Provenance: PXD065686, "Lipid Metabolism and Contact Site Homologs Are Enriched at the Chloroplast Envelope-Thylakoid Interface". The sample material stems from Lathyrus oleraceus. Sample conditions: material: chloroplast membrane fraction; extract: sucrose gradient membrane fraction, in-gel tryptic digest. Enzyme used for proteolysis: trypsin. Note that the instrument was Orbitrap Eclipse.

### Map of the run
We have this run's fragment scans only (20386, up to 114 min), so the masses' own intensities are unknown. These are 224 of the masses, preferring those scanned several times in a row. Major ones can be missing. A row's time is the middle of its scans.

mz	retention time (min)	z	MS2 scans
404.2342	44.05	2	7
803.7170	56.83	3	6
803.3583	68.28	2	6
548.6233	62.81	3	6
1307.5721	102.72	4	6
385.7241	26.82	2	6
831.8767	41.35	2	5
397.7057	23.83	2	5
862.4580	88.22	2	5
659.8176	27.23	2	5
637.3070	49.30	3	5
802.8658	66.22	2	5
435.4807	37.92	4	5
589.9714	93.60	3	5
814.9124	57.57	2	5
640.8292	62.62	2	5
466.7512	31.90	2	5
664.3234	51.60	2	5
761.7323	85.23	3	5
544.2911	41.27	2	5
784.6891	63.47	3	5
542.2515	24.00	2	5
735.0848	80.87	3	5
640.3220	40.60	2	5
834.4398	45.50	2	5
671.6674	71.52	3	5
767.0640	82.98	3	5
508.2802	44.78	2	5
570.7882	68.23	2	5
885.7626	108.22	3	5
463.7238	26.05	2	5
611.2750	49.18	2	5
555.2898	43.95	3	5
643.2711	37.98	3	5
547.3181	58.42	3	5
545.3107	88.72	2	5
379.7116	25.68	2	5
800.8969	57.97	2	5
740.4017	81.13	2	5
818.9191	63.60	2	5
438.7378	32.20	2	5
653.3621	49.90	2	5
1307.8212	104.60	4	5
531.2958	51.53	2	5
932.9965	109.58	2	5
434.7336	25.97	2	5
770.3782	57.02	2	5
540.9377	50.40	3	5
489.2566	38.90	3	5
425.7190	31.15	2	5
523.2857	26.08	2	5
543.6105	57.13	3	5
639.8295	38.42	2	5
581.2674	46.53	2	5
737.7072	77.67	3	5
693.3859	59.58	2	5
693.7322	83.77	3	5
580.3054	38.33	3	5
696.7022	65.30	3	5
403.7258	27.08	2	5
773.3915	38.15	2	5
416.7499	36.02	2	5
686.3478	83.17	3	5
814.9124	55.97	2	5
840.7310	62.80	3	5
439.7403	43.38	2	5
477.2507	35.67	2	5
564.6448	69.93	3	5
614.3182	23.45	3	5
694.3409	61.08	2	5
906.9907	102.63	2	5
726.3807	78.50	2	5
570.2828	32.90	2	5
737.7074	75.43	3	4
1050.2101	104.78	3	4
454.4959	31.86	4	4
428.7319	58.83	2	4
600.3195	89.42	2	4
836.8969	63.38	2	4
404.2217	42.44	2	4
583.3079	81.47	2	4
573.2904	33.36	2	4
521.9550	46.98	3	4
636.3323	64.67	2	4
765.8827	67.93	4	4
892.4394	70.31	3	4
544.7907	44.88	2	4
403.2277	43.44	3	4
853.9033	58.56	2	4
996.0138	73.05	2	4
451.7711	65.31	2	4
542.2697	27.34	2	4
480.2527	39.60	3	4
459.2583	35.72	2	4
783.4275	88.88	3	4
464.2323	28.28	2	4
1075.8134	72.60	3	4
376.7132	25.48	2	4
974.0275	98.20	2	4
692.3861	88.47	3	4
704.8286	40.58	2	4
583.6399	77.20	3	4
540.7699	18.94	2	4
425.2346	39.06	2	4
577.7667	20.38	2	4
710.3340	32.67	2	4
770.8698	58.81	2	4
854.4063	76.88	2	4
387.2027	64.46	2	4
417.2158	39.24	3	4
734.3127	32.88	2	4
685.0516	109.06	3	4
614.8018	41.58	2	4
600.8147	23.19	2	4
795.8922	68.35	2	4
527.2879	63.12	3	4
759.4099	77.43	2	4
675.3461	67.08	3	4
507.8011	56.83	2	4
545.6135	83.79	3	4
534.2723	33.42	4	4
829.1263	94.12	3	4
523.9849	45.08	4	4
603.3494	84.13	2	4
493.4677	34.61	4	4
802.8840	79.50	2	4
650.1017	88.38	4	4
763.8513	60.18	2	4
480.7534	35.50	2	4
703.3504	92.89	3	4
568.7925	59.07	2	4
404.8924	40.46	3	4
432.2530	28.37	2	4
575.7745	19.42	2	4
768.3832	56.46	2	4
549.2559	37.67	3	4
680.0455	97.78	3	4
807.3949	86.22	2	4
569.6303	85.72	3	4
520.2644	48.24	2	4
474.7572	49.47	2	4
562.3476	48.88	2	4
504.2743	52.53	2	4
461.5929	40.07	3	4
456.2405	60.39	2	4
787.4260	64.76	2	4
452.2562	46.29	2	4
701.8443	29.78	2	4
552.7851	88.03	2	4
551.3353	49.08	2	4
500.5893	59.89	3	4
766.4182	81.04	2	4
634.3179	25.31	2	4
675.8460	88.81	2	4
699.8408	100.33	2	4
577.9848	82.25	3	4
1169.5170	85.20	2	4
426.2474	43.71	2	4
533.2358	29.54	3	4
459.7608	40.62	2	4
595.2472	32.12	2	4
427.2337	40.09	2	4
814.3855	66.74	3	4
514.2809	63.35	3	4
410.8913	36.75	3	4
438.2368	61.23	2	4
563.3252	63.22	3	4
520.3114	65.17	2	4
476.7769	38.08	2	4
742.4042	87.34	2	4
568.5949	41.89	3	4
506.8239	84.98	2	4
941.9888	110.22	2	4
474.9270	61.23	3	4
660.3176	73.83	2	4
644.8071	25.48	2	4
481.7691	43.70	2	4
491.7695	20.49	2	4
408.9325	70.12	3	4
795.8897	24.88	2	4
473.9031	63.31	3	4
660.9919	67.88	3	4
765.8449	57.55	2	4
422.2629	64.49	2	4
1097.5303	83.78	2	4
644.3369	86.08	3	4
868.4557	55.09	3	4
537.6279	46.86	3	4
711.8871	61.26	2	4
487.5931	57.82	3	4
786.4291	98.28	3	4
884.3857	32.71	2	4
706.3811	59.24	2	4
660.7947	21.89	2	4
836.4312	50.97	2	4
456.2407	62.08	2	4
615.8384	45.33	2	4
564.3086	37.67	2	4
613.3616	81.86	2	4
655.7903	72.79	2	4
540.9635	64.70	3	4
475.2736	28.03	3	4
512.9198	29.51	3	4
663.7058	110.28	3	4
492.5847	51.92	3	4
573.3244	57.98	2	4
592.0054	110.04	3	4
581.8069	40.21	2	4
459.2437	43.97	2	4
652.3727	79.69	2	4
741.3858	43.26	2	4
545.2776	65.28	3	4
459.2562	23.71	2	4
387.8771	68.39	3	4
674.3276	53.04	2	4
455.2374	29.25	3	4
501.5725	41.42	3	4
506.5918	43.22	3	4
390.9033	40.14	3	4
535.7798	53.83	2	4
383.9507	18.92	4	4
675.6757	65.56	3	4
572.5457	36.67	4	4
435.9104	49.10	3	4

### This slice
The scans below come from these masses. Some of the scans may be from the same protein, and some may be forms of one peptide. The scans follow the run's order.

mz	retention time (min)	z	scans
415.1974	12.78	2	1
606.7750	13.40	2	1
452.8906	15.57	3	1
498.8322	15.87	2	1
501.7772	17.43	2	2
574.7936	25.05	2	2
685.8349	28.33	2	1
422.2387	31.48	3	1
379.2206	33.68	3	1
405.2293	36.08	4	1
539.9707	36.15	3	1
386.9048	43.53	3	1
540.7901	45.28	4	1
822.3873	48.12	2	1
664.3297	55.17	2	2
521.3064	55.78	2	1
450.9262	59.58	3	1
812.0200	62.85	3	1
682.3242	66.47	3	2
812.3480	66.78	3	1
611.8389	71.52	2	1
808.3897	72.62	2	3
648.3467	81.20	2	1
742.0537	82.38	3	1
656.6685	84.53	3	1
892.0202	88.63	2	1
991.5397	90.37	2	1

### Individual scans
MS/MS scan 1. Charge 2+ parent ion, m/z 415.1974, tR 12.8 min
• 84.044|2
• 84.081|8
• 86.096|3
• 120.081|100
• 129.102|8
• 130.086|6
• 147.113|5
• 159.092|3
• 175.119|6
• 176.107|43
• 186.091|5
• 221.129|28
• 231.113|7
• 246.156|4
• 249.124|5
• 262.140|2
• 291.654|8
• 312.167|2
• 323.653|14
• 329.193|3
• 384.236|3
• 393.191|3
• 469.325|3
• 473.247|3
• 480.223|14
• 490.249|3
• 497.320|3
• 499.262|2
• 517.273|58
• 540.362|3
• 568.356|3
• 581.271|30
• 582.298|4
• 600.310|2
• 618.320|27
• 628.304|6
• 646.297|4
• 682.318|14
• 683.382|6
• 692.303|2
Annotation: 120.08 imm F, 175.12 y1, 221.13 a2, 231.11 b2-H2O, 246.16 y2, 249.12 b2, 329.19 y3-CH4SO, 393.19 y3, 480.22 y4, 517.27 y5-CH4SO, 581.27 y5, 618.32 y6-CH4SO, 682.32 y6
Likeliest peptide: FTTSM[+15.9949]AR (confident, 99%)
Source protein: Uroporphyrinogen decarboxylase (KIW84_053866, A0A9D4WWA2)
Probable second peptide in the scan: RVQLADK (2+), giving 147.11 y1, 262.14 y2, 384.24 b3, 497.32 b4, 568.36 b5, 683.38 b6

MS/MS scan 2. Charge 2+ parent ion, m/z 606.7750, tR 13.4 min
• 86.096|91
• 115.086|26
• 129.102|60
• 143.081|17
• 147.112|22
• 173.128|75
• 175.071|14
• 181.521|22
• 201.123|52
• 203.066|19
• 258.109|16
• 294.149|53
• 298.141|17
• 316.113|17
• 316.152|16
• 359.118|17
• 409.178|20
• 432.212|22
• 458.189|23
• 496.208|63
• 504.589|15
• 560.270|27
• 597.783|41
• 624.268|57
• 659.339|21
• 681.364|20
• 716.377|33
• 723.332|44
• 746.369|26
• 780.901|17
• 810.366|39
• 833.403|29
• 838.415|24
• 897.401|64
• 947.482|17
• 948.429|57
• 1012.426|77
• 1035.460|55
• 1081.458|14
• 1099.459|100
Annotation: 86.10 imm L/I, 129.10 y1-H2O, 147.11 y1, 173.13 a2, 175.07 int SS, 201.12 b2, 203.07 int SD, 294.15 y2, 298.14 b3-H2O, 316.15 b3, 409.18 y3, 432.21 y4-CH4SO, 496.21 y4, 560.27 y5-CH4SO, 624.27 y5, 659.34 y6-CH4SO, 723.33 y6, 746.37 y7-CH4SO, 810.37 y7, 833.40 y8-CH4SO, 897.40 y8, 948.43 y9-CH4SO, 1012.43 y9, 1035.46 y10-CH4SO, 1081.46 y10-H2O, 1099.46 y10
Likeliest peptide: ISDSSVQSDM[+15.9949]K (confident, 99%)
Source protein: a variant or close relative of Mediator of RNA polymerase II transcription subunit 37c (KIW84_031828, A0A9D4XTA7)

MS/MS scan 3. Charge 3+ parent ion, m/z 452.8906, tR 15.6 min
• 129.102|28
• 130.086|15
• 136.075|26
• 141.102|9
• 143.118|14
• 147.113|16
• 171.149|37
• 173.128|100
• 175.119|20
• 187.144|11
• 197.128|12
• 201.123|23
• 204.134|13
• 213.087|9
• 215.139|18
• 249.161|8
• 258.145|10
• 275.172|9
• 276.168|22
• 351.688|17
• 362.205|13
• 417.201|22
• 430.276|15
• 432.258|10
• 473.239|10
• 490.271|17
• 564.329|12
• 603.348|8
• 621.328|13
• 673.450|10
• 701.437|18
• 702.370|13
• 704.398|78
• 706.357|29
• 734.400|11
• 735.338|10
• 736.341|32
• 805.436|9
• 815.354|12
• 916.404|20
Annotation: 129.10 y1-H2O, 130.09 y1-NH3, 147.11 y1, 171.15 a2, 258.15 y2-NH3, 275.17 y2, 815.35 y6, 916.40 y7
Likeliest peptide: VVELTC[+57.0215]NEHQK (fairly confident, 90%)
Source protein: 1-deoxy-D-xylulose-5-phosphate reductoisomerase (KIW84_046107, A0A9D4XM75)

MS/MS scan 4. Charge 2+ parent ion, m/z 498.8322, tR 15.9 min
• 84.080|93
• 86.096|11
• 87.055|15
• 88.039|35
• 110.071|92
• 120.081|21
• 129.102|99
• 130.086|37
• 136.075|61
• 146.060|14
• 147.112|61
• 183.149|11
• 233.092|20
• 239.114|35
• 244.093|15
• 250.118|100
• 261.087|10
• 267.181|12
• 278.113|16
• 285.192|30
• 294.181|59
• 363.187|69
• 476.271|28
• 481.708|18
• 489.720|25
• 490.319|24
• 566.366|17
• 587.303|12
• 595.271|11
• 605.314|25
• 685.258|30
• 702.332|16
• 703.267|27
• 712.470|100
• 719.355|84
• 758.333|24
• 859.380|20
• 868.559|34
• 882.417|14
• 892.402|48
Annotation: 84.08 imm K-NH3, 86.10 imm L/I, 87.06 imm N, 129.10 y1-H2O, 130.09 y1-NH3, 147.11 y1, 267.18 b3-H2O, 285.19 b3, 490.32 precursor-NH3++, 566.37 int PLLNK, 712.47 y6, 868.56 y8
Likeliest peptide: KGVPLLNKK (fairly confident, 90%)
Source protein: Chaperone protein dnaJ A6 (KIW84_052724, A0A9D4WQT0)
Probable second peptide in the scan: HTYGEDFK (2+), giving 239.11 b2, 294.18 y2, 595.27 y5, 703.27 b6, 758.33 y6, 859.38 y7

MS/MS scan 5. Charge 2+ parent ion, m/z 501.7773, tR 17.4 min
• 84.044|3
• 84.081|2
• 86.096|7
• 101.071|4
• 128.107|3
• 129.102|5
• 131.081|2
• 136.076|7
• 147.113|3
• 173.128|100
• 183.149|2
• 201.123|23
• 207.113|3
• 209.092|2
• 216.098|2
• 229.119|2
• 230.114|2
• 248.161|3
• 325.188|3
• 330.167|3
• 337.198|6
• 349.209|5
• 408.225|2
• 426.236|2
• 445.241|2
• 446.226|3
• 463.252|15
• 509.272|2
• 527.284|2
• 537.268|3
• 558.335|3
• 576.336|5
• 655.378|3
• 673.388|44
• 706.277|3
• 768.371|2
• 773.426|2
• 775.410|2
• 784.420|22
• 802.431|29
Annotation: 84.04 imm E-H2O, 84.08 imm K-NH3, 86.10 imm L/I, 129.10 y1-H2O, 147.11 y1, 173.13 a2, 201.12 b2, 216.10 int NT, 229.12 int VE, 248.16 y2, 325.19 int PIN, 330.17 b3, 337.20 y6++, 349.21 y3, 426.24 int PINT, 445.24 y4-H2O, 446.23 y4-NH3, 463.25 y4, 527.28 int PINTT, 576.34 y5, 655.38 y6-H2O, 673.39 y6, 784.42 y7-H2O, 802.43 y7
Likeliest peptide: TVEPINTTK (confident, 99%)
Source protein: Lipoyl-binding domain-containing protein (KIW84_053832, A0A9D5ADS7)

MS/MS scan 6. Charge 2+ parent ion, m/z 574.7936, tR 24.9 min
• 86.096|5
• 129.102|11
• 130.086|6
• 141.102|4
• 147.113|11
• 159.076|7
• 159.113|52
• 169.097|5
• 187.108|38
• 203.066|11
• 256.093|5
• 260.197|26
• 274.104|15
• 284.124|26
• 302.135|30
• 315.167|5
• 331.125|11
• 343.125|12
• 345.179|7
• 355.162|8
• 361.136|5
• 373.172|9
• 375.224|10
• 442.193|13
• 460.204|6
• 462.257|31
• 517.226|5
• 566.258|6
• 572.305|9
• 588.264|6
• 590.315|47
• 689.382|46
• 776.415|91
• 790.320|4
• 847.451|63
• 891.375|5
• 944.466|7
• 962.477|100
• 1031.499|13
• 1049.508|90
Annotation: 86.10 imm L/I, 129.10 y1-H2O, 130.09 y1-NH3, 147.11 y1, 159.08 int AS, 159.11 a2, 169.10 b2-H2O, 187.11 b2, 203.07 int SD, 256.09 int SDA-H2O, 260.20 y2, 274.10 int SDA, 284.12 b3-H2O, 302.14 b3, 315.17 int SVQ, 331.13 int QSD, 345.18 a4, 355.16 b4-H2O, 361.14 int SDAS, 373.17 b4, 375.22 y3, 442.19 b5-H2O, 460.20 b5, 462.26 y4, 572.31 y5-H2O, 590.32 y5, 689.38 y6, 776.42 y7, 847.45 y8, 944.47 y9-H2O, 962.48 y9, 1031.50 y10-H2O, 1049.51 y10
Likeliest peptide: VSDASVQSDLK (confident, 99%)
Source protein: a variant or close relative of Mediator of RNA polymerase II transcription subunit 37c (KIW84_031828, A0A9D4XTA7)

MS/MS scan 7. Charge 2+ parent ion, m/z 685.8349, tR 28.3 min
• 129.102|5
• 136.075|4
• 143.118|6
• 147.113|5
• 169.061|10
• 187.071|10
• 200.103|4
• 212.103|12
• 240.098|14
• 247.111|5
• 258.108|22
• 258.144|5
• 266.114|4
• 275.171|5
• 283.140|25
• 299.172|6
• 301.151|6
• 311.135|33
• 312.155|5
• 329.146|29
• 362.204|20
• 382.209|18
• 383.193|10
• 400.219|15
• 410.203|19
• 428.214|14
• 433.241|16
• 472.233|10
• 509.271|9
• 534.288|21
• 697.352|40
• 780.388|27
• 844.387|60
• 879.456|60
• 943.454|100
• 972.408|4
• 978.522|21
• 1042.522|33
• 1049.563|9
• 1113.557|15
Annotation: 129.10 y1-H2O, 136.08 imm Y, 147.11 y1, 169.06 b2-H2O, 187.07 b2, 200.10 int GAA, 240.10 b3-H2O, 247.11 int VM[+15.9949], 258.11 b3, 258.14 y2-NH3, 275.17 y2, 299.17 int GAAV, 301.15 a4, 311.14 b4-H2O, 329.15 b4, 362.20 y3, 400.22 a5, 410.20 b5-H2O, 428.21 b5, 433.24 y4, 472.23 y8++, 509.27 b6-H2O, 534.29 y5, 697.35 y6, 780.39 y7-CH4SO, 844.39 y7, 879.46 y8-CH4SO, 943.45 y8, 978.52 y9-CH4SO, 1042.52 y9, 1049.56 y10-CH4SO, 1113.56 y10
Likeliest peptide: EGAAVVM[+15.9949]YTASQK (confident, 99%)
Source protein: DEAD-box ATP-dependent RNA helicase 3 (KIW84_064259, A0A9D4WDV2)

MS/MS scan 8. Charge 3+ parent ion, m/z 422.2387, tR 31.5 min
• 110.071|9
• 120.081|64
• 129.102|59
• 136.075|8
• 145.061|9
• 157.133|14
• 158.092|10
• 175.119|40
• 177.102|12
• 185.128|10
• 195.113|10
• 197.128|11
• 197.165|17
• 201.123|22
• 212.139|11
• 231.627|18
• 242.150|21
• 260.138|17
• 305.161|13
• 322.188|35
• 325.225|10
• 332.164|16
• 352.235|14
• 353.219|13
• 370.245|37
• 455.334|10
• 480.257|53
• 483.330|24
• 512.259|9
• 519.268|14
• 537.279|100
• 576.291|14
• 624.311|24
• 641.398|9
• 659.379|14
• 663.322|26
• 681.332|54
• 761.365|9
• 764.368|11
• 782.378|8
Annotation: 120.08 imm F, 145.06 int GS, 158.09 y1-NH3, 175.12 y1, 231.63 y4-H2O++, 242.15 int IQ, 260.14 y5-H2O++, 305.16 y2-NH3, 322.19 y2, 332.16 y7-H2O++, 352.24 b3-H2O, 353.22 b3-NH3, 370.25 b3, 455.33 a4, 480.26 y4, 483.33 b4, 519.27 y5-H2O, 537.28 y5, 624.31 y6, 641.40 b6, 663.32 y7-H2O, 681.33 y7, 764.37 y8-H2O, 782.38 y8
Likeliest peptide: KIQLTGSGGTFR (confident, 99%)
Source protein: 1-deoxy-D-xylulose-5-phosphate reductoisomerase (KIW84_046107, A0A9D4XM75)

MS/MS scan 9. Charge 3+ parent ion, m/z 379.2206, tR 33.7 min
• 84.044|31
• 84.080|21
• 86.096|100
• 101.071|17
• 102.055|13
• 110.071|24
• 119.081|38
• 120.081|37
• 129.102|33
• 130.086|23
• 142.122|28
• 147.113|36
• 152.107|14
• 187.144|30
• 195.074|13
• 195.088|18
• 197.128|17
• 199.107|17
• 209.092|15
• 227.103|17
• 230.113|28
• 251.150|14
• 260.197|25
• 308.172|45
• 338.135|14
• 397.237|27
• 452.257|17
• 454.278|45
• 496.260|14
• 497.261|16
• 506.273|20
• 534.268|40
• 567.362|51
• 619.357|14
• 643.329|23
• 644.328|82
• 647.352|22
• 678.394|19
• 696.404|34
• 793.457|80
Annotation: 84.04 imm E-H2O, 84.08 imm K-NH3, 86.10 imm L/I, 101.07 imm Q, 102.06 imm E, 110.07 imm H, 129.10 y1-H2O, 130.09 y1-NH3, 147.11 y1, 187.14 a2, 195.09 int GH, 197.13 b2-H2O, 199.11 int PE-CO, 209.09 int PE-H2O, 227.10 int PE, 230.11 int TQ, 251.15 int HL, 260.20 y2, 308.17 int LGH, 452.26 y8-H2O++, 454.28 y4, 534.27 int PELGH, 567.36 y5, 647.35 int PELGHL, 678.39 y6-H2O, 696.40 y6, 793.46 y7
Likeliest peptide: LTQPELGHLK (confident, 99%)
Source protein: Large ribosomal subunit protein uL3c (KIW84_050024, A0A9D4WIS6)

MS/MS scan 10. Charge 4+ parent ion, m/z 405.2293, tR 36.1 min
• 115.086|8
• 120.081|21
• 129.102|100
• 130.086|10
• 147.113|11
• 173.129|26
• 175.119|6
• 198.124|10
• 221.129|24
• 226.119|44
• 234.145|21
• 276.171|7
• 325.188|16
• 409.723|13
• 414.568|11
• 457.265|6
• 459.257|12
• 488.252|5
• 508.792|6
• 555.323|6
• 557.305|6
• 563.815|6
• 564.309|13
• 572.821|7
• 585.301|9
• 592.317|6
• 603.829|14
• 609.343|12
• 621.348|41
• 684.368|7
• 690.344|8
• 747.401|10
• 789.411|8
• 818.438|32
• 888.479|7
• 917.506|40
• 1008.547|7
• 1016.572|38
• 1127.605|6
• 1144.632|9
Annotation: 120.08 imm F, 129.10 y1-H2O, 130.09 y1-NH3, 147.11 y1, 198.12 int PQ-CO, 221.13 a2, 226.12 int PQ, 234.15 y2, 276.17 int FK, 325.19 int PQV, 409.72 y7++, 414.57 y11+++, 457.27 y12+++, 459.26 y8++, 508.79 y9++, 563.82 y10-H2O++, 564.31 y10-NH3++, 572.82 y10++, 585.30 b5-NH3, 621.35 y11++, 684.37 b6-NH3, 747.40 y6, 818.44 y7, 917.51 y8, 1016.57 y9, 1127.61 y10-NH3, 1144.63 y10
Likeliest peptide: TFKPQVVALRDESK (confident, 99%)
Source protein: 1-deoxy-D-xylulose-5-phosphate reductoisomerase (KIW84_046107, A0A9D4XM75)

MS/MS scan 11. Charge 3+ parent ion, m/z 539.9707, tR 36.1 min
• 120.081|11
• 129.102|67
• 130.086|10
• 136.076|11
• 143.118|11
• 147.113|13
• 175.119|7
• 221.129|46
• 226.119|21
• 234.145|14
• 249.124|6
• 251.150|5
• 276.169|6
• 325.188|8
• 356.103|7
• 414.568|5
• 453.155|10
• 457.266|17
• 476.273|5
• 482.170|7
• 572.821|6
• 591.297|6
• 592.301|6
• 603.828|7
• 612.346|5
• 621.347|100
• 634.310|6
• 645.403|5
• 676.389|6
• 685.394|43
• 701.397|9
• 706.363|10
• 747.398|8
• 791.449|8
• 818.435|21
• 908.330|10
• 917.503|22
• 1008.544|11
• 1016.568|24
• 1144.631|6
The same neutral mass as scan 10, in a different charge state and at about the same time. Shared peaks include scan 10's y7, y8, y9, y10, y10++, y11++, y11+++ and y12+++.
Annotation: 120.08 imm F, 129.10 y1-H2O, 130.09 y1-NH3, 147.11 y1, 221.13 a2, 226.12 int PQ, 234.15 y2, 249.12 b2, 276.17 int FK, 325.19 int PQV, 414.57 y11+++, 457.27 y12+++, 572.82 y10++, 612.35 y11-H2O++, 621.35 y11++, 634.31 y5, 676.39 y12-H2O++, 685.39 y12++, 701.40 b6, 747.40 y6, 818.44 y7, 917.50 y8, 1016.57 y9, 1144.63 y10
Likeliest peptide: TFKPQVVALRDESK (confident, 99%)
Source protein: 1-deoxy-D-xylulose-5-phosphate reductoisomerase (KIW84_046107, A0A9D4XM75)

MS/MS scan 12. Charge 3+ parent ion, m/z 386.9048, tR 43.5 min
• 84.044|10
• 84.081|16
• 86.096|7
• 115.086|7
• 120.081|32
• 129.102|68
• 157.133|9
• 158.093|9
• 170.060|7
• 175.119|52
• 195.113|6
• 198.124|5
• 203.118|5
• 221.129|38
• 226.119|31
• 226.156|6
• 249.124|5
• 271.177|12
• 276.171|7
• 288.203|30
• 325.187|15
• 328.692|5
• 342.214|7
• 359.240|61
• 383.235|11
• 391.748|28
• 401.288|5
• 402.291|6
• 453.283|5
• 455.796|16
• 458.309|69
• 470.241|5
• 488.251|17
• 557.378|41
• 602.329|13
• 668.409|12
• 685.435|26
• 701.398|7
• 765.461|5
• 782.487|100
Relative to scan 10, this peptide measures about 459.20 Da lighter. Moved by the same mass: scan 10's y6 to 288.20 (y2 here), y7 to 359.24 (y3 here), y8 to 458.31 (y4 here), y9 to 557.38 (y5 here), y10 to 685.44 (y6 here).
Annotation: 84.04 imm Q-NH3, 84.08 imm K-NH3, 86.10 imm L/I, 120.08 imm F, 158.09 y1-NH3, 175.12 y1, 198.12 int PQ-CO, 221.13 a2, 226.12 int PQ, 226.16 int KP, 249.12 b2, 271.18 y2-NH3, 276.17 int FK, 288.20 y2, 325.19 int PQV, 342.21 y3-NH3, 359.24 y3, 383.24 y7-NH3++, 391.75 y7++, 453.28 int KPQV, 455.80 y8++, 458.31 y4, 557.38 y5, 602.33 b5, 668.41 y6-NH3, 685.44 y6, 701.40 b6, 765.46 y7-NH3, 782.49 y7
Likeliest peptide: TFKPQVVALR (confident, 99%)
Source protein: 1-deoxy-D-xylulose-5-phosphate reductoisomerase (KIW84_046107, A0A9D4XM75)

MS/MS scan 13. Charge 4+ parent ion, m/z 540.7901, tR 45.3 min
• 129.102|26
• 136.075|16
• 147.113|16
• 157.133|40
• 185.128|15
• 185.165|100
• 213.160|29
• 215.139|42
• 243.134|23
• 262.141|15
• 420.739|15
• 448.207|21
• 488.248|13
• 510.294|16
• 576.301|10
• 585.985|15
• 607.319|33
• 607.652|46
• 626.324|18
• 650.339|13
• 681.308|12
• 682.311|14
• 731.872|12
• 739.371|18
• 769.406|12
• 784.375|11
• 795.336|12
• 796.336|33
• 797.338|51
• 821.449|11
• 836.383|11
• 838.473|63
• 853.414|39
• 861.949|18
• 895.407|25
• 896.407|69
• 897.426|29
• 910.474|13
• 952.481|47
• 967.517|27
Annotation: 129.10 y1-H2O, 136.08 imm Y, 147.11 y1, 185.17 a2, 213.16 b2, 262.14 y2, 448.21 y4, 576.30 y5, 607.32 y16+++, 607.65 y16+++ M+1, 626.32 y17+++, 739.37 y6, 836.38 y7-NH3, 853.41 y7, 861.95 y15++, 910.47 y16++, 952.48 y8
Likeliest peptide: VIAGPGEKPM[+15.9949]IVVNYKGEDK (confident, 99%)
Source protein: a variant or close relative of Mediator of RNA polymerase II transcription subunit 37c (KIW84_031828, A0A9D4XTA7)

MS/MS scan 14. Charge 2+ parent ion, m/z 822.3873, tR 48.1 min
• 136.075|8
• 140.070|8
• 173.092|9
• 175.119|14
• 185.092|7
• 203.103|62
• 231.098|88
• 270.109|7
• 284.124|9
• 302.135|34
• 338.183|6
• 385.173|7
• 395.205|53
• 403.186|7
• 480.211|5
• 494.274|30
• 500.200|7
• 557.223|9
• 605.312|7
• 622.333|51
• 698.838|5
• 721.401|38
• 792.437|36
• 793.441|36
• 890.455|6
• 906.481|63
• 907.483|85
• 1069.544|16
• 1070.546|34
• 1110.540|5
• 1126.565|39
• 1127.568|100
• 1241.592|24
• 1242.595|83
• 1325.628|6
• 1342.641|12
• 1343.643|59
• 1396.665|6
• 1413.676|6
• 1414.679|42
Annotation: 136.08 imm Y, 173.09 int AT, 175.12 y1, 203.10 a2, 231.10 b2, 284.12 b3-H2O, 302.14 b3, 338.18 y2, 385.17 b4-H2O, 395.21 y3, 403.19 b4, 494.27 y4, 500.20 b5-H2O, 557.22 b6-H2O, 622.33 y5, 721.40 y6, 792.44 y7, 793.44 y7 M+1, 906.48 y8, 1069.54 y9, 1126.57 y10, 1241.59 y11, 1342.64 y12, 1413.68 y13
Likeliest peptide: TEATDGYNAVQVGYR (confident, 99%)
Source protein: Large ribosomal subunit protein uL3c (KIW84_050024, A0A9D4WIS6)

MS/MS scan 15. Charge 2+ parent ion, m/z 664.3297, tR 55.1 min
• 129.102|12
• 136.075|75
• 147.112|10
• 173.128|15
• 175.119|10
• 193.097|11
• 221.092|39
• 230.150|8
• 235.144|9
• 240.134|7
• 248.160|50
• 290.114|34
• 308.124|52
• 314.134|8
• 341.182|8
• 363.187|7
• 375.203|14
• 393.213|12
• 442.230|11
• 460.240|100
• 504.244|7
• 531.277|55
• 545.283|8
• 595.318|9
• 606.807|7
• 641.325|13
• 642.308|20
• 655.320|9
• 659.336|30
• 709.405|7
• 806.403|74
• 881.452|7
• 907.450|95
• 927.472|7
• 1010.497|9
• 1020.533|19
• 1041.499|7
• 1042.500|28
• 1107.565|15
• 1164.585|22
Annotation: 129.10 y1-H2O, 136.08 imm Y, 147.11 y1, 193.10 a2, 221.09 b2, 230.15 y2-H2O, 248.16 y2, 290.11 b3-H2O, 308.12 b3, 314.13 int PDT, 363.19 y3, 442.23 y4-H2O, 460.24 y4, 504.24 b5-H2O, 531.28 y5, 545.28 y10-H2O++, 641.33 y6-H2O, 642.31 y6-NH3, 655.32 precursor-H2O++, 659.34 y6, 806.40 y7, 907.45 y8, 1020.53 y9, 1107.57 y10, 1164.59 y11
Likeliest peptide: YGSLTFQAPDTK (confident, 99%)
Source protein: 1-deoxy-D-xylulose-5-phosphate reductoisomerase (KIW84_046107, A0A9D4XM75)

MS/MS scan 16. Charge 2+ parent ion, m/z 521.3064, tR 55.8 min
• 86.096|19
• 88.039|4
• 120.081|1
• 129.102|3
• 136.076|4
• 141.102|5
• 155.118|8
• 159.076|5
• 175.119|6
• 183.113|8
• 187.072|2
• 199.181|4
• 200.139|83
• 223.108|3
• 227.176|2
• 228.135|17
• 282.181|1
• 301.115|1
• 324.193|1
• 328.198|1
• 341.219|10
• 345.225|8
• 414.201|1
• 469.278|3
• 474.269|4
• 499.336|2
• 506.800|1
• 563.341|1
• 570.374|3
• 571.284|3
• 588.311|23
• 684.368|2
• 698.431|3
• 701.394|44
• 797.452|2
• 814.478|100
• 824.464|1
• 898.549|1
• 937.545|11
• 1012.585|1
Annotation: 86.10 imm L/I, 175.12 y1, 199.18 int IL-CO, 200.14 a2, 227.18 int IL, 228.14 b2, 301.12 int NEG, 324.19 b3-NH3, 328.20 y3-NH3, 341.22 b3, 345.23 y3, 414.20 int LNEG, 474.27 y4, 571.28 y5-NH3, 588.31 y5, 684.37 y6-NH3, 701.39 y6, 797.45 y7-NH3, 814.48 y7
Likeliest peptide: NILLNEGIR (confident, 99%)
Source protein: Photosystem II D2 protein (psbD, P06006)
Probable second peptide in the scan: DASYLNSLQAPVKR (3+), giving 187.07 b2, 499.34 y4, 570.37 y5, 698.43 y6, 898.55 y8, 1012.59 y9

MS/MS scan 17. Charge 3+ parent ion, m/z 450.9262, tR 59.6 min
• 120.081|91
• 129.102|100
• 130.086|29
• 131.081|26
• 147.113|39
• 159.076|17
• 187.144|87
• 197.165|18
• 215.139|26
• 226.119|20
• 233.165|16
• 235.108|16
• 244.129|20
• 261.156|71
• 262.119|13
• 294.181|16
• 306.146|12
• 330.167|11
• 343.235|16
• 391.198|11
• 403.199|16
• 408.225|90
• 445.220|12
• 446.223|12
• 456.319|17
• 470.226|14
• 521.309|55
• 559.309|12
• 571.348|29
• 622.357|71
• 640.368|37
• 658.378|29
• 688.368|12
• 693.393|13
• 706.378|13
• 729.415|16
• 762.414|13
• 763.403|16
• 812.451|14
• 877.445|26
Annotation: 120.08 imm F, 129.10 y1-H2O, 130.09 y1-NH3, 131.08 y2++, 147.11 y1, 159.08 int SA, 187.14 int IT-CO, 215.14 int IT, 244.13 y2-NH3, 261.16 y2, 262.12 int FN, 330.17 int TID, 343.24 b3, 391.20 y3-NH3, 408.23 y3, 456.32 b4, 521.31 y4, 571.35 b5, 622.36 y5, 640.37 b6-H2O, 658.38 b6, 693.39 y6, 729.42 b7, 762.41 y7-H2O, 763.40 y7-NH3, 812.45 b8-H2O, 877.45 y8-H2O
Likeliest peptide: KITIDSATLFNK (confident, 99%)
Source protein: 1-deoxy-D-xylulose-5-phosphate reductoisomerase (KIW84_046107, A0A9D4XM75)

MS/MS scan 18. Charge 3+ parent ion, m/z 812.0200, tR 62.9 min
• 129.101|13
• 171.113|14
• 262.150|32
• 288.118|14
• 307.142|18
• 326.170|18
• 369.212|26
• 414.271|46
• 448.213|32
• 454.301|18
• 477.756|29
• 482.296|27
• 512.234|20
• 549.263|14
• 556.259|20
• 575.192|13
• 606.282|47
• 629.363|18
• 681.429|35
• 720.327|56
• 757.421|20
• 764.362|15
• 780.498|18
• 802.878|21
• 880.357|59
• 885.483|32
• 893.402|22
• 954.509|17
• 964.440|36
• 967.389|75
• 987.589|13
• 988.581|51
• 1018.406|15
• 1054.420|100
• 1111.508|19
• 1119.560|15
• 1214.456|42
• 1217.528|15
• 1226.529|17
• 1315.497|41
Annotation: 171.11 a2, 262.15 y2, 288.12 int TGE, 369.21 b4, 448.21 y4, 454.30 a5, 482.30 b5, 549.26 y5, 606.28 y6, 629.36 b6, 720.33 y7, 757.42 b7, 880.36 y8, 885.48 b8, 954.51 b9-H2O, 967.39 y9, 1054.42 y10, 1214.46 y11, 1217.53 precursor++, 1315.50 y12
Likeliest peptide: TPLGIFQQSM[+15.9949]TC[+57.0215]SSC[+57.0215]NGTGESR (confident, 99%)
Source protein: Chaperone protein dnaJ A6 (KIW84_052724, A0A9D4WQT0)

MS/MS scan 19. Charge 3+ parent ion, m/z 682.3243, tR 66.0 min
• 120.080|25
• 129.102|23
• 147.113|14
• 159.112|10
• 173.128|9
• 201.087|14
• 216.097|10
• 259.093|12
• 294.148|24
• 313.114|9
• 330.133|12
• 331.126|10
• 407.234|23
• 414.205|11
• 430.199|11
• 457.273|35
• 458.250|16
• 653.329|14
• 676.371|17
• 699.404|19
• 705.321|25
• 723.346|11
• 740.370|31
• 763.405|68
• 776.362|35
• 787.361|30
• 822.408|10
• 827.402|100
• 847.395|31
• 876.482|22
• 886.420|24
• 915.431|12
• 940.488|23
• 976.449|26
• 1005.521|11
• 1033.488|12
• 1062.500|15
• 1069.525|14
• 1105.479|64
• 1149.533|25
Annotation: 120.08 imm F, 129.10 y1-H2O, 147.11 y1, 201.09 int AE, 259.09 int EE, 294.15 y2, 330.13 int AEE, 407.23 y3, 414.21 y7++, 430.20 b4, 653.33 y5, 676.37 y6-CH4SO, 705.32 b6, 723.35 y6-NH3, 740.37 y6, 763.41 y7-CH4SO, 776.36 b7, 827.40 y7, 847.40 b8, 876.48 y8-CH4SO, 940.49 y8, 976.45 b9, 1069.53 y9, 1105.48 b10
Likeliest peptide: GEDKQFAAEEISSM[+15.9949]VLM[+15.9949]K (confident, 99%)
Source protein: Mediator of RNA polymerase II transcription subunit 37c (KIW84_031828, A0A9D4XTA7)
Probable second peptide in the scan: NTSFQDDVPWR (2+), giving 216.10 b2, 458.25 y3, 915.43 y7, 1062.50 y8, 1149.53 y9

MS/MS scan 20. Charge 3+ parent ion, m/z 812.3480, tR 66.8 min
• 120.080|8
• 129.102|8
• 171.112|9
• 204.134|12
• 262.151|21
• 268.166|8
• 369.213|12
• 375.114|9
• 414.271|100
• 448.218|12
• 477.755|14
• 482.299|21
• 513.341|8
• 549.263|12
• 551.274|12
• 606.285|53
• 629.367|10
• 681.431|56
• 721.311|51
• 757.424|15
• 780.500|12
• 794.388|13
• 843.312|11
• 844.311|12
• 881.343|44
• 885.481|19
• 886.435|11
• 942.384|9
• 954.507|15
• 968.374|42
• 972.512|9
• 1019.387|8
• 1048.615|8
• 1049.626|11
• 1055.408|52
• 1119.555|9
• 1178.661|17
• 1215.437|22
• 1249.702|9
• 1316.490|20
Against scan 18, this peptide measures about 0.98 Da heavier. Recurring here: scan 18's b5, b6, b7, b8, y2, y4, y5 and y6. Moved by the same mass: that scan's y7 to 721.31, y8 to 881.34, y9 to 968.37, y10 to 1055.41, y11 to 1215.44.
Annotation: 120.08 imm F, 171.11 a2, 262.15 y2, 268.17 int PLG, 369.21 b4, 448.22 y4, 482.30 b5, 549.26 y5, 606.29 y6, 629.37 b6, 721.31 y7, 757.42 b7, 881.34 y8, 885.48 b8, 954.51 b9-H2O, 968.37 y9, 972.51 b9, 1055.41 y10, 1119.56 b10, 1215.44 y11, 1316.49 y12
Likeliest peptide: TPLGIFQQSM[+15.9949]TC[+57.0215]SSC[+57.0215]N[+0.9840]GTGESR (confident, 99%)
Source protein: Chaperone protein dnaJ A6 (KIW84_052724, A0A9D4WQT0)

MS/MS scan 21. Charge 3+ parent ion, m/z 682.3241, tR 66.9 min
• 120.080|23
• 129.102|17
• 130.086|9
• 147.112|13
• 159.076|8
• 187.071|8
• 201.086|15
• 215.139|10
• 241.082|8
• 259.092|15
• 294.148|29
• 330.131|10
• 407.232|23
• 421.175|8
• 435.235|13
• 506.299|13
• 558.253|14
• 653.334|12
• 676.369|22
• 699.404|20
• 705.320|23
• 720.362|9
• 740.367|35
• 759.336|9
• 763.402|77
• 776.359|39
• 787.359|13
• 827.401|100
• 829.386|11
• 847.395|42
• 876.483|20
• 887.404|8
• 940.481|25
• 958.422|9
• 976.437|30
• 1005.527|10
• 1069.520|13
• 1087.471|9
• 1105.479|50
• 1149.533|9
The same precursor as scan 19. The peaks in common include that scan's y1, y2, y3, y5, y6, y7, y8 and y9.
Annotation: 120.08 imm F, 129.10 y1-H2O, 130.09 y1-NH3, 147.11 y1, 159.08 a2, 187.07 b2, 201.09 int AE, 241.08 int EE-H2O, 259.09 int EE, 294.15 y2, 330.13 int AEE, 407.23 y3, 421.18 int SSM[+15.9949]V, 506.30 y4, 558.25 b5, 653.33 y5, 676.37 y6-CH4SO, 705.32 b6, 740.37 y6, 759.34 b7-NH3, 763.40 y7-CH4SO, 776.36 b7, 827.40 y7, 829.39 b8-H2O, 847.40 b8, 876.48 y8-CH4SO, 940.48 y8, 958.42 b9-H2O, 976.44 b9, 1005.53 y9-CH4SO, 1069.52 y9, 1087.47 b10-H2O, 1105.48 b10
Likeliest peptide: GEDKQFAAEEISSM[+15.9949]VLM[+15.9949]K (confident, 99%)
Source protein: Mediator of RNA polymerase II transcription subunit 37c (KIW84_031828, A0A9D4XTA7)

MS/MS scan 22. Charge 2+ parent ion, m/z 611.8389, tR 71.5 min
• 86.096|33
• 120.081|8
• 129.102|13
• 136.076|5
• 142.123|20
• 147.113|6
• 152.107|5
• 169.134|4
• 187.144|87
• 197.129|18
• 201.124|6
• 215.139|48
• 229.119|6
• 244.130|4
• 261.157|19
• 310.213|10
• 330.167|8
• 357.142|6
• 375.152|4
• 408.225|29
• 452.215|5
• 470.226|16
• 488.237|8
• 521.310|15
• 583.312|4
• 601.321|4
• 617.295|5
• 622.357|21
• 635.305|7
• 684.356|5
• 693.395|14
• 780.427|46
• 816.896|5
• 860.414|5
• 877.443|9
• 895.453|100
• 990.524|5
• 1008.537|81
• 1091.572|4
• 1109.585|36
Compared with scan 17, this peptide measures about 128.09 Da lighter. Recurring here: scan 17's y1, y2, y3, y4, y5 and y6. Moved by the same mass: that scan's b3 to 215.14 (b2 here), b7 to 601.32 (b6 here).
Annotation: 86.10 imm L/I, 120.08 imm F, 129.10 y1-H2O, 147.11 y1, 187.14 a2, 197.13 b2-H2O, 201.12 int ID-CO, 215.14 b2, 229.12 int ID, 244.13 y2-NH3, 261.16 y2, 310.21 b3-H2O, 330.17 int TID, 375.15 int DSAT, 408.23 y3, 521.31 y4, 583.31 b6-H2O, 601.32 b6, 622.36 y5, 684.36 b7-H2O, 693.40 y6, 780.43 y7, 877.44 y8-H2O, 895.45 y8, 990.52 y9-H2O, 1008.54 y9, 1091.57 y10-H2O, 1109.59 y10
Likeliest peptide: ITIDSATLFNK (confident, 99%)
Source protein: 1-deoxy-D-xylulose-5-phosphate reductoisomerase (KIW84_046107, A0A9D4XM75)

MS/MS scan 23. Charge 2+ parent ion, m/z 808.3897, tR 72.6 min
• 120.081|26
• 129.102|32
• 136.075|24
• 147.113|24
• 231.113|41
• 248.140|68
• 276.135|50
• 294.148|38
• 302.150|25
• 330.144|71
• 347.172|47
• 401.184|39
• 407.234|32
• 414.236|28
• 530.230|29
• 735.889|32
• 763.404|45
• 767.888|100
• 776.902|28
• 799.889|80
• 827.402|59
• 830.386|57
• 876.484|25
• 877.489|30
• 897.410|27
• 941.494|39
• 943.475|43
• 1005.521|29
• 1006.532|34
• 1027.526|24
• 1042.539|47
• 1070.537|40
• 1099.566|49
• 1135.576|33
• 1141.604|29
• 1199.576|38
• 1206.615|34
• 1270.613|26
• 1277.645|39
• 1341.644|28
Compared with scan 21, this peptide measures about 429.19 Da lighter. Recurring here: scan 21's y1, y2, y3 and y7. Shifted by that mass: that scan's b6 to 276.14 (b2 here), b7 to 347.17 (b3 here).
Annotation: 120.08 imm F, 129.10 y1-H2O, 147.11 y1, 248.14 a2, 276.14 b2, 294.15 y2, 330.14 b3-NH3, 347.17 b3, 401.18 b4-NH3, 407.23 y3, 530.23 b5-NH3, 763.40 y7-CH4SO, 827.40 y7, 876.48 y8-CH4SO
Likeliest peptide: QFAAEEISSM[+15.9949]VLM[+15.9949]K (fairly confident, 90%)
Source protein: Mediator of RNA polymerase II transcription subunit 37c (KIW84_031828, A0A9D4XTA7)

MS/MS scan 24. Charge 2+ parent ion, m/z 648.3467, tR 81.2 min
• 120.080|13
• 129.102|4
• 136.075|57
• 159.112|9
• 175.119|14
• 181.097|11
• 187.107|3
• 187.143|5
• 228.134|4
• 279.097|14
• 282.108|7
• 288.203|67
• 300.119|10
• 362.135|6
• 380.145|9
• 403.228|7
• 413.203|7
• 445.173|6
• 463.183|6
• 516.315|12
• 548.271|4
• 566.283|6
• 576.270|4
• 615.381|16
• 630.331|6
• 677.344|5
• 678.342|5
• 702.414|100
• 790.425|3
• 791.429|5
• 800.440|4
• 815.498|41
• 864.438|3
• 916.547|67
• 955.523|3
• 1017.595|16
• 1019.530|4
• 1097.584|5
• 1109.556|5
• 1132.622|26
Annotation: no ion series assigned
Likeliest peptide: no confident match

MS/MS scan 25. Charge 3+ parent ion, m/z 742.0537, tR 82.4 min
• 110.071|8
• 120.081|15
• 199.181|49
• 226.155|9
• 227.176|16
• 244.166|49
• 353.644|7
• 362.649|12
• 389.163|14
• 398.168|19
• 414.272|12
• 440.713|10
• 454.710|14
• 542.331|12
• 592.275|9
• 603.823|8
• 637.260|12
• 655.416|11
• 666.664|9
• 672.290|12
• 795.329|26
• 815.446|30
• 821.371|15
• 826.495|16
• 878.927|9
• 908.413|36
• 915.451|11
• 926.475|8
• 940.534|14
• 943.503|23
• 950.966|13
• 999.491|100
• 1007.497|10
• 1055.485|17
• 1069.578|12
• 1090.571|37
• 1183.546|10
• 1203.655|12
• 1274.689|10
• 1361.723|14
Annotation: 110.07 imm H, 120.08 imm F, 199.18 a2, 226.16 y2-H2O, 227.18 b2, 244.17 y2, 414.27 y4, 542.33 y5, 637.26 int PADSEH, 655.42 y6, 666.66 y18+++, 815.45 y7, 915.45 y16++, 926.48 y8-NH3, 943.50 y8, 950.97 y17++, 999.49 y18++, 1090.57 y9, 1203.66 y10, 1274.69 y11, 1361.72 y12
Likeliest peptide: ILPADSEHSAIFQC[+57.0215]IQGLPK (confident, 99%)
Source protein: 1-deoxy-D-xylulose-5-phosphate reductoisomerase (KIW84_046107, A0A9D4XM75)

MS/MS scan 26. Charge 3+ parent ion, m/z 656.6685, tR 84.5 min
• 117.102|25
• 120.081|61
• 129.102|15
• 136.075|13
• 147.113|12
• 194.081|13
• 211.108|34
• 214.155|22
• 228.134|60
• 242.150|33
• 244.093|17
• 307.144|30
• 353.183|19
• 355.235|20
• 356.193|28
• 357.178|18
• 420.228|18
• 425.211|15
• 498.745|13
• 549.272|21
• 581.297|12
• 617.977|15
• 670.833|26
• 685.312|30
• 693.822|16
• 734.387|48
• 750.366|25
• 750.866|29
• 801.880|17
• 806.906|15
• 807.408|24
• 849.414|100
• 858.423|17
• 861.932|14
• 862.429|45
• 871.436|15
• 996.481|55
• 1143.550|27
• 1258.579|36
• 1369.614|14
Annotation: 120.08 imm F, 129.10 y1-H2O, 147.11 y1, 211.11 b2-NH3, 214.16 int QL-CO, 228.13 b2, 242.15 int QL, 244.09 int QD, 307.14 y2, 355.24 int QLL, 356.19 b3, 357.18 int LQD, 420.23 y3, 425.21 y7++, 498.75 y8++, 549.27 y4, 685.31 y11-NH3++, 693.82 y11++, 734.39 y6, 750.37 y12++, 750.87 y12++ M+1, 806.91 y13++, 807.41 y13++ M+1, 849.41 y7, 861.93 y14-H2O++, 862.43 y14-NH3++, 996.48 y8, 1143.55 y9, 1258.58 y10, 1369.61 y11-NH3
Likeliest peptide: VQQLLQDFFN[+0.9840]GKELC[+57.0215]K (confident, 99%)
Source protein: Mediator of RNA polymerase II transcription subunit 37c (KIW84_031828, A0A9D4XTA7)

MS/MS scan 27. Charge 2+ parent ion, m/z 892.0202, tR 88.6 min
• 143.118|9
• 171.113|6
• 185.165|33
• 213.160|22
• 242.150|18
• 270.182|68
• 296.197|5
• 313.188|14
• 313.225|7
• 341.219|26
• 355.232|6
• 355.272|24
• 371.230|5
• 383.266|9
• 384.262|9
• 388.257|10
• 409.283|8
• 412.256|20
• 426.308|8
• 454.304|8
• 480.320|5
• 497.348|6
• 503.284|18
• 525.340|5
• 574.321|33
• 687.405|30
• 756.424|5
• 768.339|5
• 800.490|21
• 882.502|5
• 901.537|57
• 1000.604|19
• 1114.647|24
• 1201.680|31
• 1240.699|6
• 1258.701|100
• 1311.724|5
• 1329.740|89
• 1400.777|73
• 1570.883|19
Annotation: 143.12 int GL-CO, 171.11 int GL, 185.17 a2, 213.16 b2, 242.15 int QI, 270.18 b3, 313.19 int GLAA, 341.22 int VGLA, 355.27 a4, 371.23 y3-NH3, 383.27 b4, 388.26 y3, 426.31 a5, 454.30 b5, 497.35 a6, 503.28 y4, 525.34 b6, 574.32 y5, 687.41 y6, 800.49 y7, 882.50 b10, 901.54 y8, 1000.60 y9, 1114.65 y10, 1201.68 y11, 1240.70 y12-H2O, 1258.70 y12, 1311.72 y13-H2O, 1329.74 y13, 1400.78 y14, 1570.88 y16
Likeliest peptide: IVGLAAGSNVTLLADQIK (confident, 99%)
Source protein: 1-deoxy-D-xylulose-5-phosphate reductoisomerase (KIW84_046107, A0A9D4XM75)

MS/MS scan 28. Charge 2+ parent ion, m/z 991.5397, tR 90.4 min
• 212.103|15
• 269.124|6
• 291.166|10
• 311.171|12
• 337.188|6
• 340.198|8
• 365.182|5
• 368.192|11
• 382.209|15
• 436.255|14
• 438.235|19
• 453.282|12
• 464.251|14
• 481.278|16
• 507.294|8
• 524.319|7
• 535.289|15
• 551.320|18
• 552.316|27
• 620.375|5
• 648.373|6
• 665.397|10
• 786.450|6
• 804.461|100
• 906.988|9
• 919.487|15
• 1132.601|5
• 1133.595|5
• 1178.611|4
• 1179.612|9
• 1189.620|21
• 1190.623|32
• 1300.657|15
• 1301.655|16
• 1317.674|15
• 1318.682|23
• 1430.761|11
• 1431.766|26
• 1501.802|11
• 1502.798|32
Annotation: 212.10 int PN, 269.12 int GPN, 291.17 y3, 311.17 int PNV, 365.18 b4-NH3, 368.19 int GPNV, 382.21 b4, 438.24 y4, 453.28 a5, 464.25 b5-NH3, 481.28 b5, 524.32 a6, 535.29 b6-NH3, 551.32 y5, 552.32 b6, 648.37 b7-NH3, 665.40 b7, 786.45 y8-H2O, 804.46 y8, 919.49 y9, 1132.60 y11, 1133.60 y11 M+1, 1178.61 b12, 1189.62 y12, 1300.66 y13-NH3, 1301.66 y13-NH3 M+1, 1317.67 y13, 1318.68 y13 M+1, 1430.76 y14, 1431.77 b15, 1501.80 y15
Likeliest peptide: LGPNVAIQGNVDPGVLFGSK (confident, 99%)
Source protein: Uroporphyrinogen decarboxylase (KIW84_053866, A0A9D4WWA2)

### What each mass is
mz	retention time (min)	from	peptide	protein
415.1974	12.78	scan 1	FTTSM[+15.9949]AR	Uroporphyrinogen decarboxylase (A0A9D4WWA2)
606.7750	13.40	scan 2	ISDSSVQSDM[+15.9949]K	a variant or close relative of Mediator of RNA polymerase II transcription subunit 37c (A0A9D4XTA7)
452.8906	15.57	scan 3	VVELTC[+57.0215]NEHQK	1-deoxy-D-xylulose-5-phosphate reductoisomerase (A0A9D4XM75)
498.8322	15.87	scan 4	KGVPLLNKK	Chaperone protein dnaJ A6 (A0A9D4WQT0)
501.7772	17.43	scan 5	TVEPINTTK	Lipoyl-binding domain-containing protein (A0A9D5ADS7)
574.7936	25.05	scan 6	VSDASVQSDLK	a variant or close relative of Mediator of RNA polymerase II transcription subunit 37c (A0A9D4XTA7)
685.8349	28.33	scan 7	EGAAVVM[+15.9949]YTASQK	DEAD-box ATP-dependent RNA helicase 3 (A0A9D4WDV2)
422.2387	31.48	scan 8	KIQLTGSGGTFR	1-deoxy-D-xylulose-5-phosphate reductoisomerase (A0A9D4XM75)
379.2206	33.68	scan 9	LTQPELGHLK	Large ribosomal subunit protein uL3c (A0A9D4WIS6)
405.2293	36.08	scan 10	TFKPQVVALRDESK	1-deoxy-D-xylulose-5-phosphate reductoisomerase (A0A9D4XM75)
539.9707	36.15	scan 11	TFKPQVVALRDESK	1-deoxy-D-xylulose-5-phosphate reductoisomerase (A0A9D4XM75)
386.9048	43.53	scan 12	TFKPQVVALR	1-deoxy-D-xylulose-5-phosphate reductoisomerase (A0A9D4XM75)
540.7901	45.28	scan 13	VIAGPGEKPM[+15.9949]IVVNYKGEDK	a variant or close relative of Mediator of RNA polymerase II transcription subunit 37c (A0A9D4XTA7)
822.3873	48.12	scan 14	TEATDGYNAVQVGYR	Large ribosomal subunit protein uL3c (A0A9D4WIS6)
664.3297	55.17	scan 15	YGSLTFQAPDTK	1-deoxy-D-xylulose-5-phosphate reductoisomerase (A0A9D4XM75)
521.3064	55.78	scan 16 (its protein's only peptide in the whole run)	NILLNEGIR	psbD (rests on one peptide)
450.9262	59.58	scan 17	KITIDSATLFNK	1-deoxy-D-xylulose-5-phosphate reductoisomerase (A0A9D4XM75)
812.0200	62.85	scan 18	TPLGIFQQSM[+15.9949]TC[+57.0215]SSC[+57.0215]NGTGESR	Chaperone protein dnaJ A6 (A0A9D4WQT0)
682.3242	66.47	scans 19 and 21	GEDKQFAAEEISSM[+15.9949]VLM[+15.9949]K	Mediator of RNA polymerase II transcription subunit 37c (A0A9D4XTA7)
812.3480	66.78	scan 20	TPLGIFQQSM[+15.9949]TC[+57.0215]SSC[+57.0215]N[+0.9840]GTGESR	Chaperone protein dnaJ A6 (A0A9D4WQT0)
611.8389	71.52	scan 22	ITIDSATLFNK	1-deoxy-D-xylulose-5-phosphate reductoisomerase (A0A9D4XM75)
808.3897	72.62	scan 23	QFAAEEISSM[+15.9949]VLM[+15.9949]K	Mediator of RNA polymerase II transcription subunit 37c (A0A9D4XTA7)
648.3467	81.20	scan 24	not assigned	-
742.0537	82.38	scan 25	ILPADSEHSAIFQC[+57.0215]IQGLPK	1-deoxy-D-xylulose-5-phosphate reductoisomerase (A0A9D4XM75)
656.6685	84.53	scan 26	VQQLLQDFFN[+0.9840]GKELC[+57.0215]K	Mediator of RNA polymerase II transcription subunit 37c (A0A9D4XTA7)
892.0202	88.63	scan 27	IVGLAAGSNVTLLADQIK	1-deoxy-D-xylulose-5-phosphate reductoisomerase (A0A9D4XM75)
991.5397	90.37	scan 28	LGPNVAIQGNVDPGVLFGSK	Uroporphyrinogen decarboxylase (A0A9D4WWA2)

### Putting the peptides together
- Scans 1 and 28: 2 peptides of Uroporphyrinogen decarboxylase (KIW84_053866, A0A9D4WWA2). These scans cover residues 223-229 and 318-337 of its 385 residues.
- Scans 2, 6, 13, 19, 21, 23 and 26: 6 peptides of Mediator of RNA polymerase II transcription subunit 37c (KIW84_031828, A0A9D4XTA7) or of its close relatives.
- Scans 3, 8, 10, 11, 12, 15, 17, 22, 25 and 27: 9 peptides of 1-deoxy-D-xylulose-5-phosphate reductoisomerase (KIW84_046107, A0A9D4XM75). These scans cover residues 104-135, 220-239, 244-255, 281-292, 369-380 and 426-436 of its 467 residues.
- Scans 4, 18 and 20: 2 peptides of Chaperone protein dnaJ A6 (KIW84_052724, A0A9D4WQT0). These scans cover residues 343-364 and 478-486 of its 528 residues.
- Scans 9 and 14: 2 peptides of Large ribosomal subunit protein uL3c (KIW84_050024, A0A9D4WIS6). These scans cover residues 100-114 and 121-130 of its 277 residues.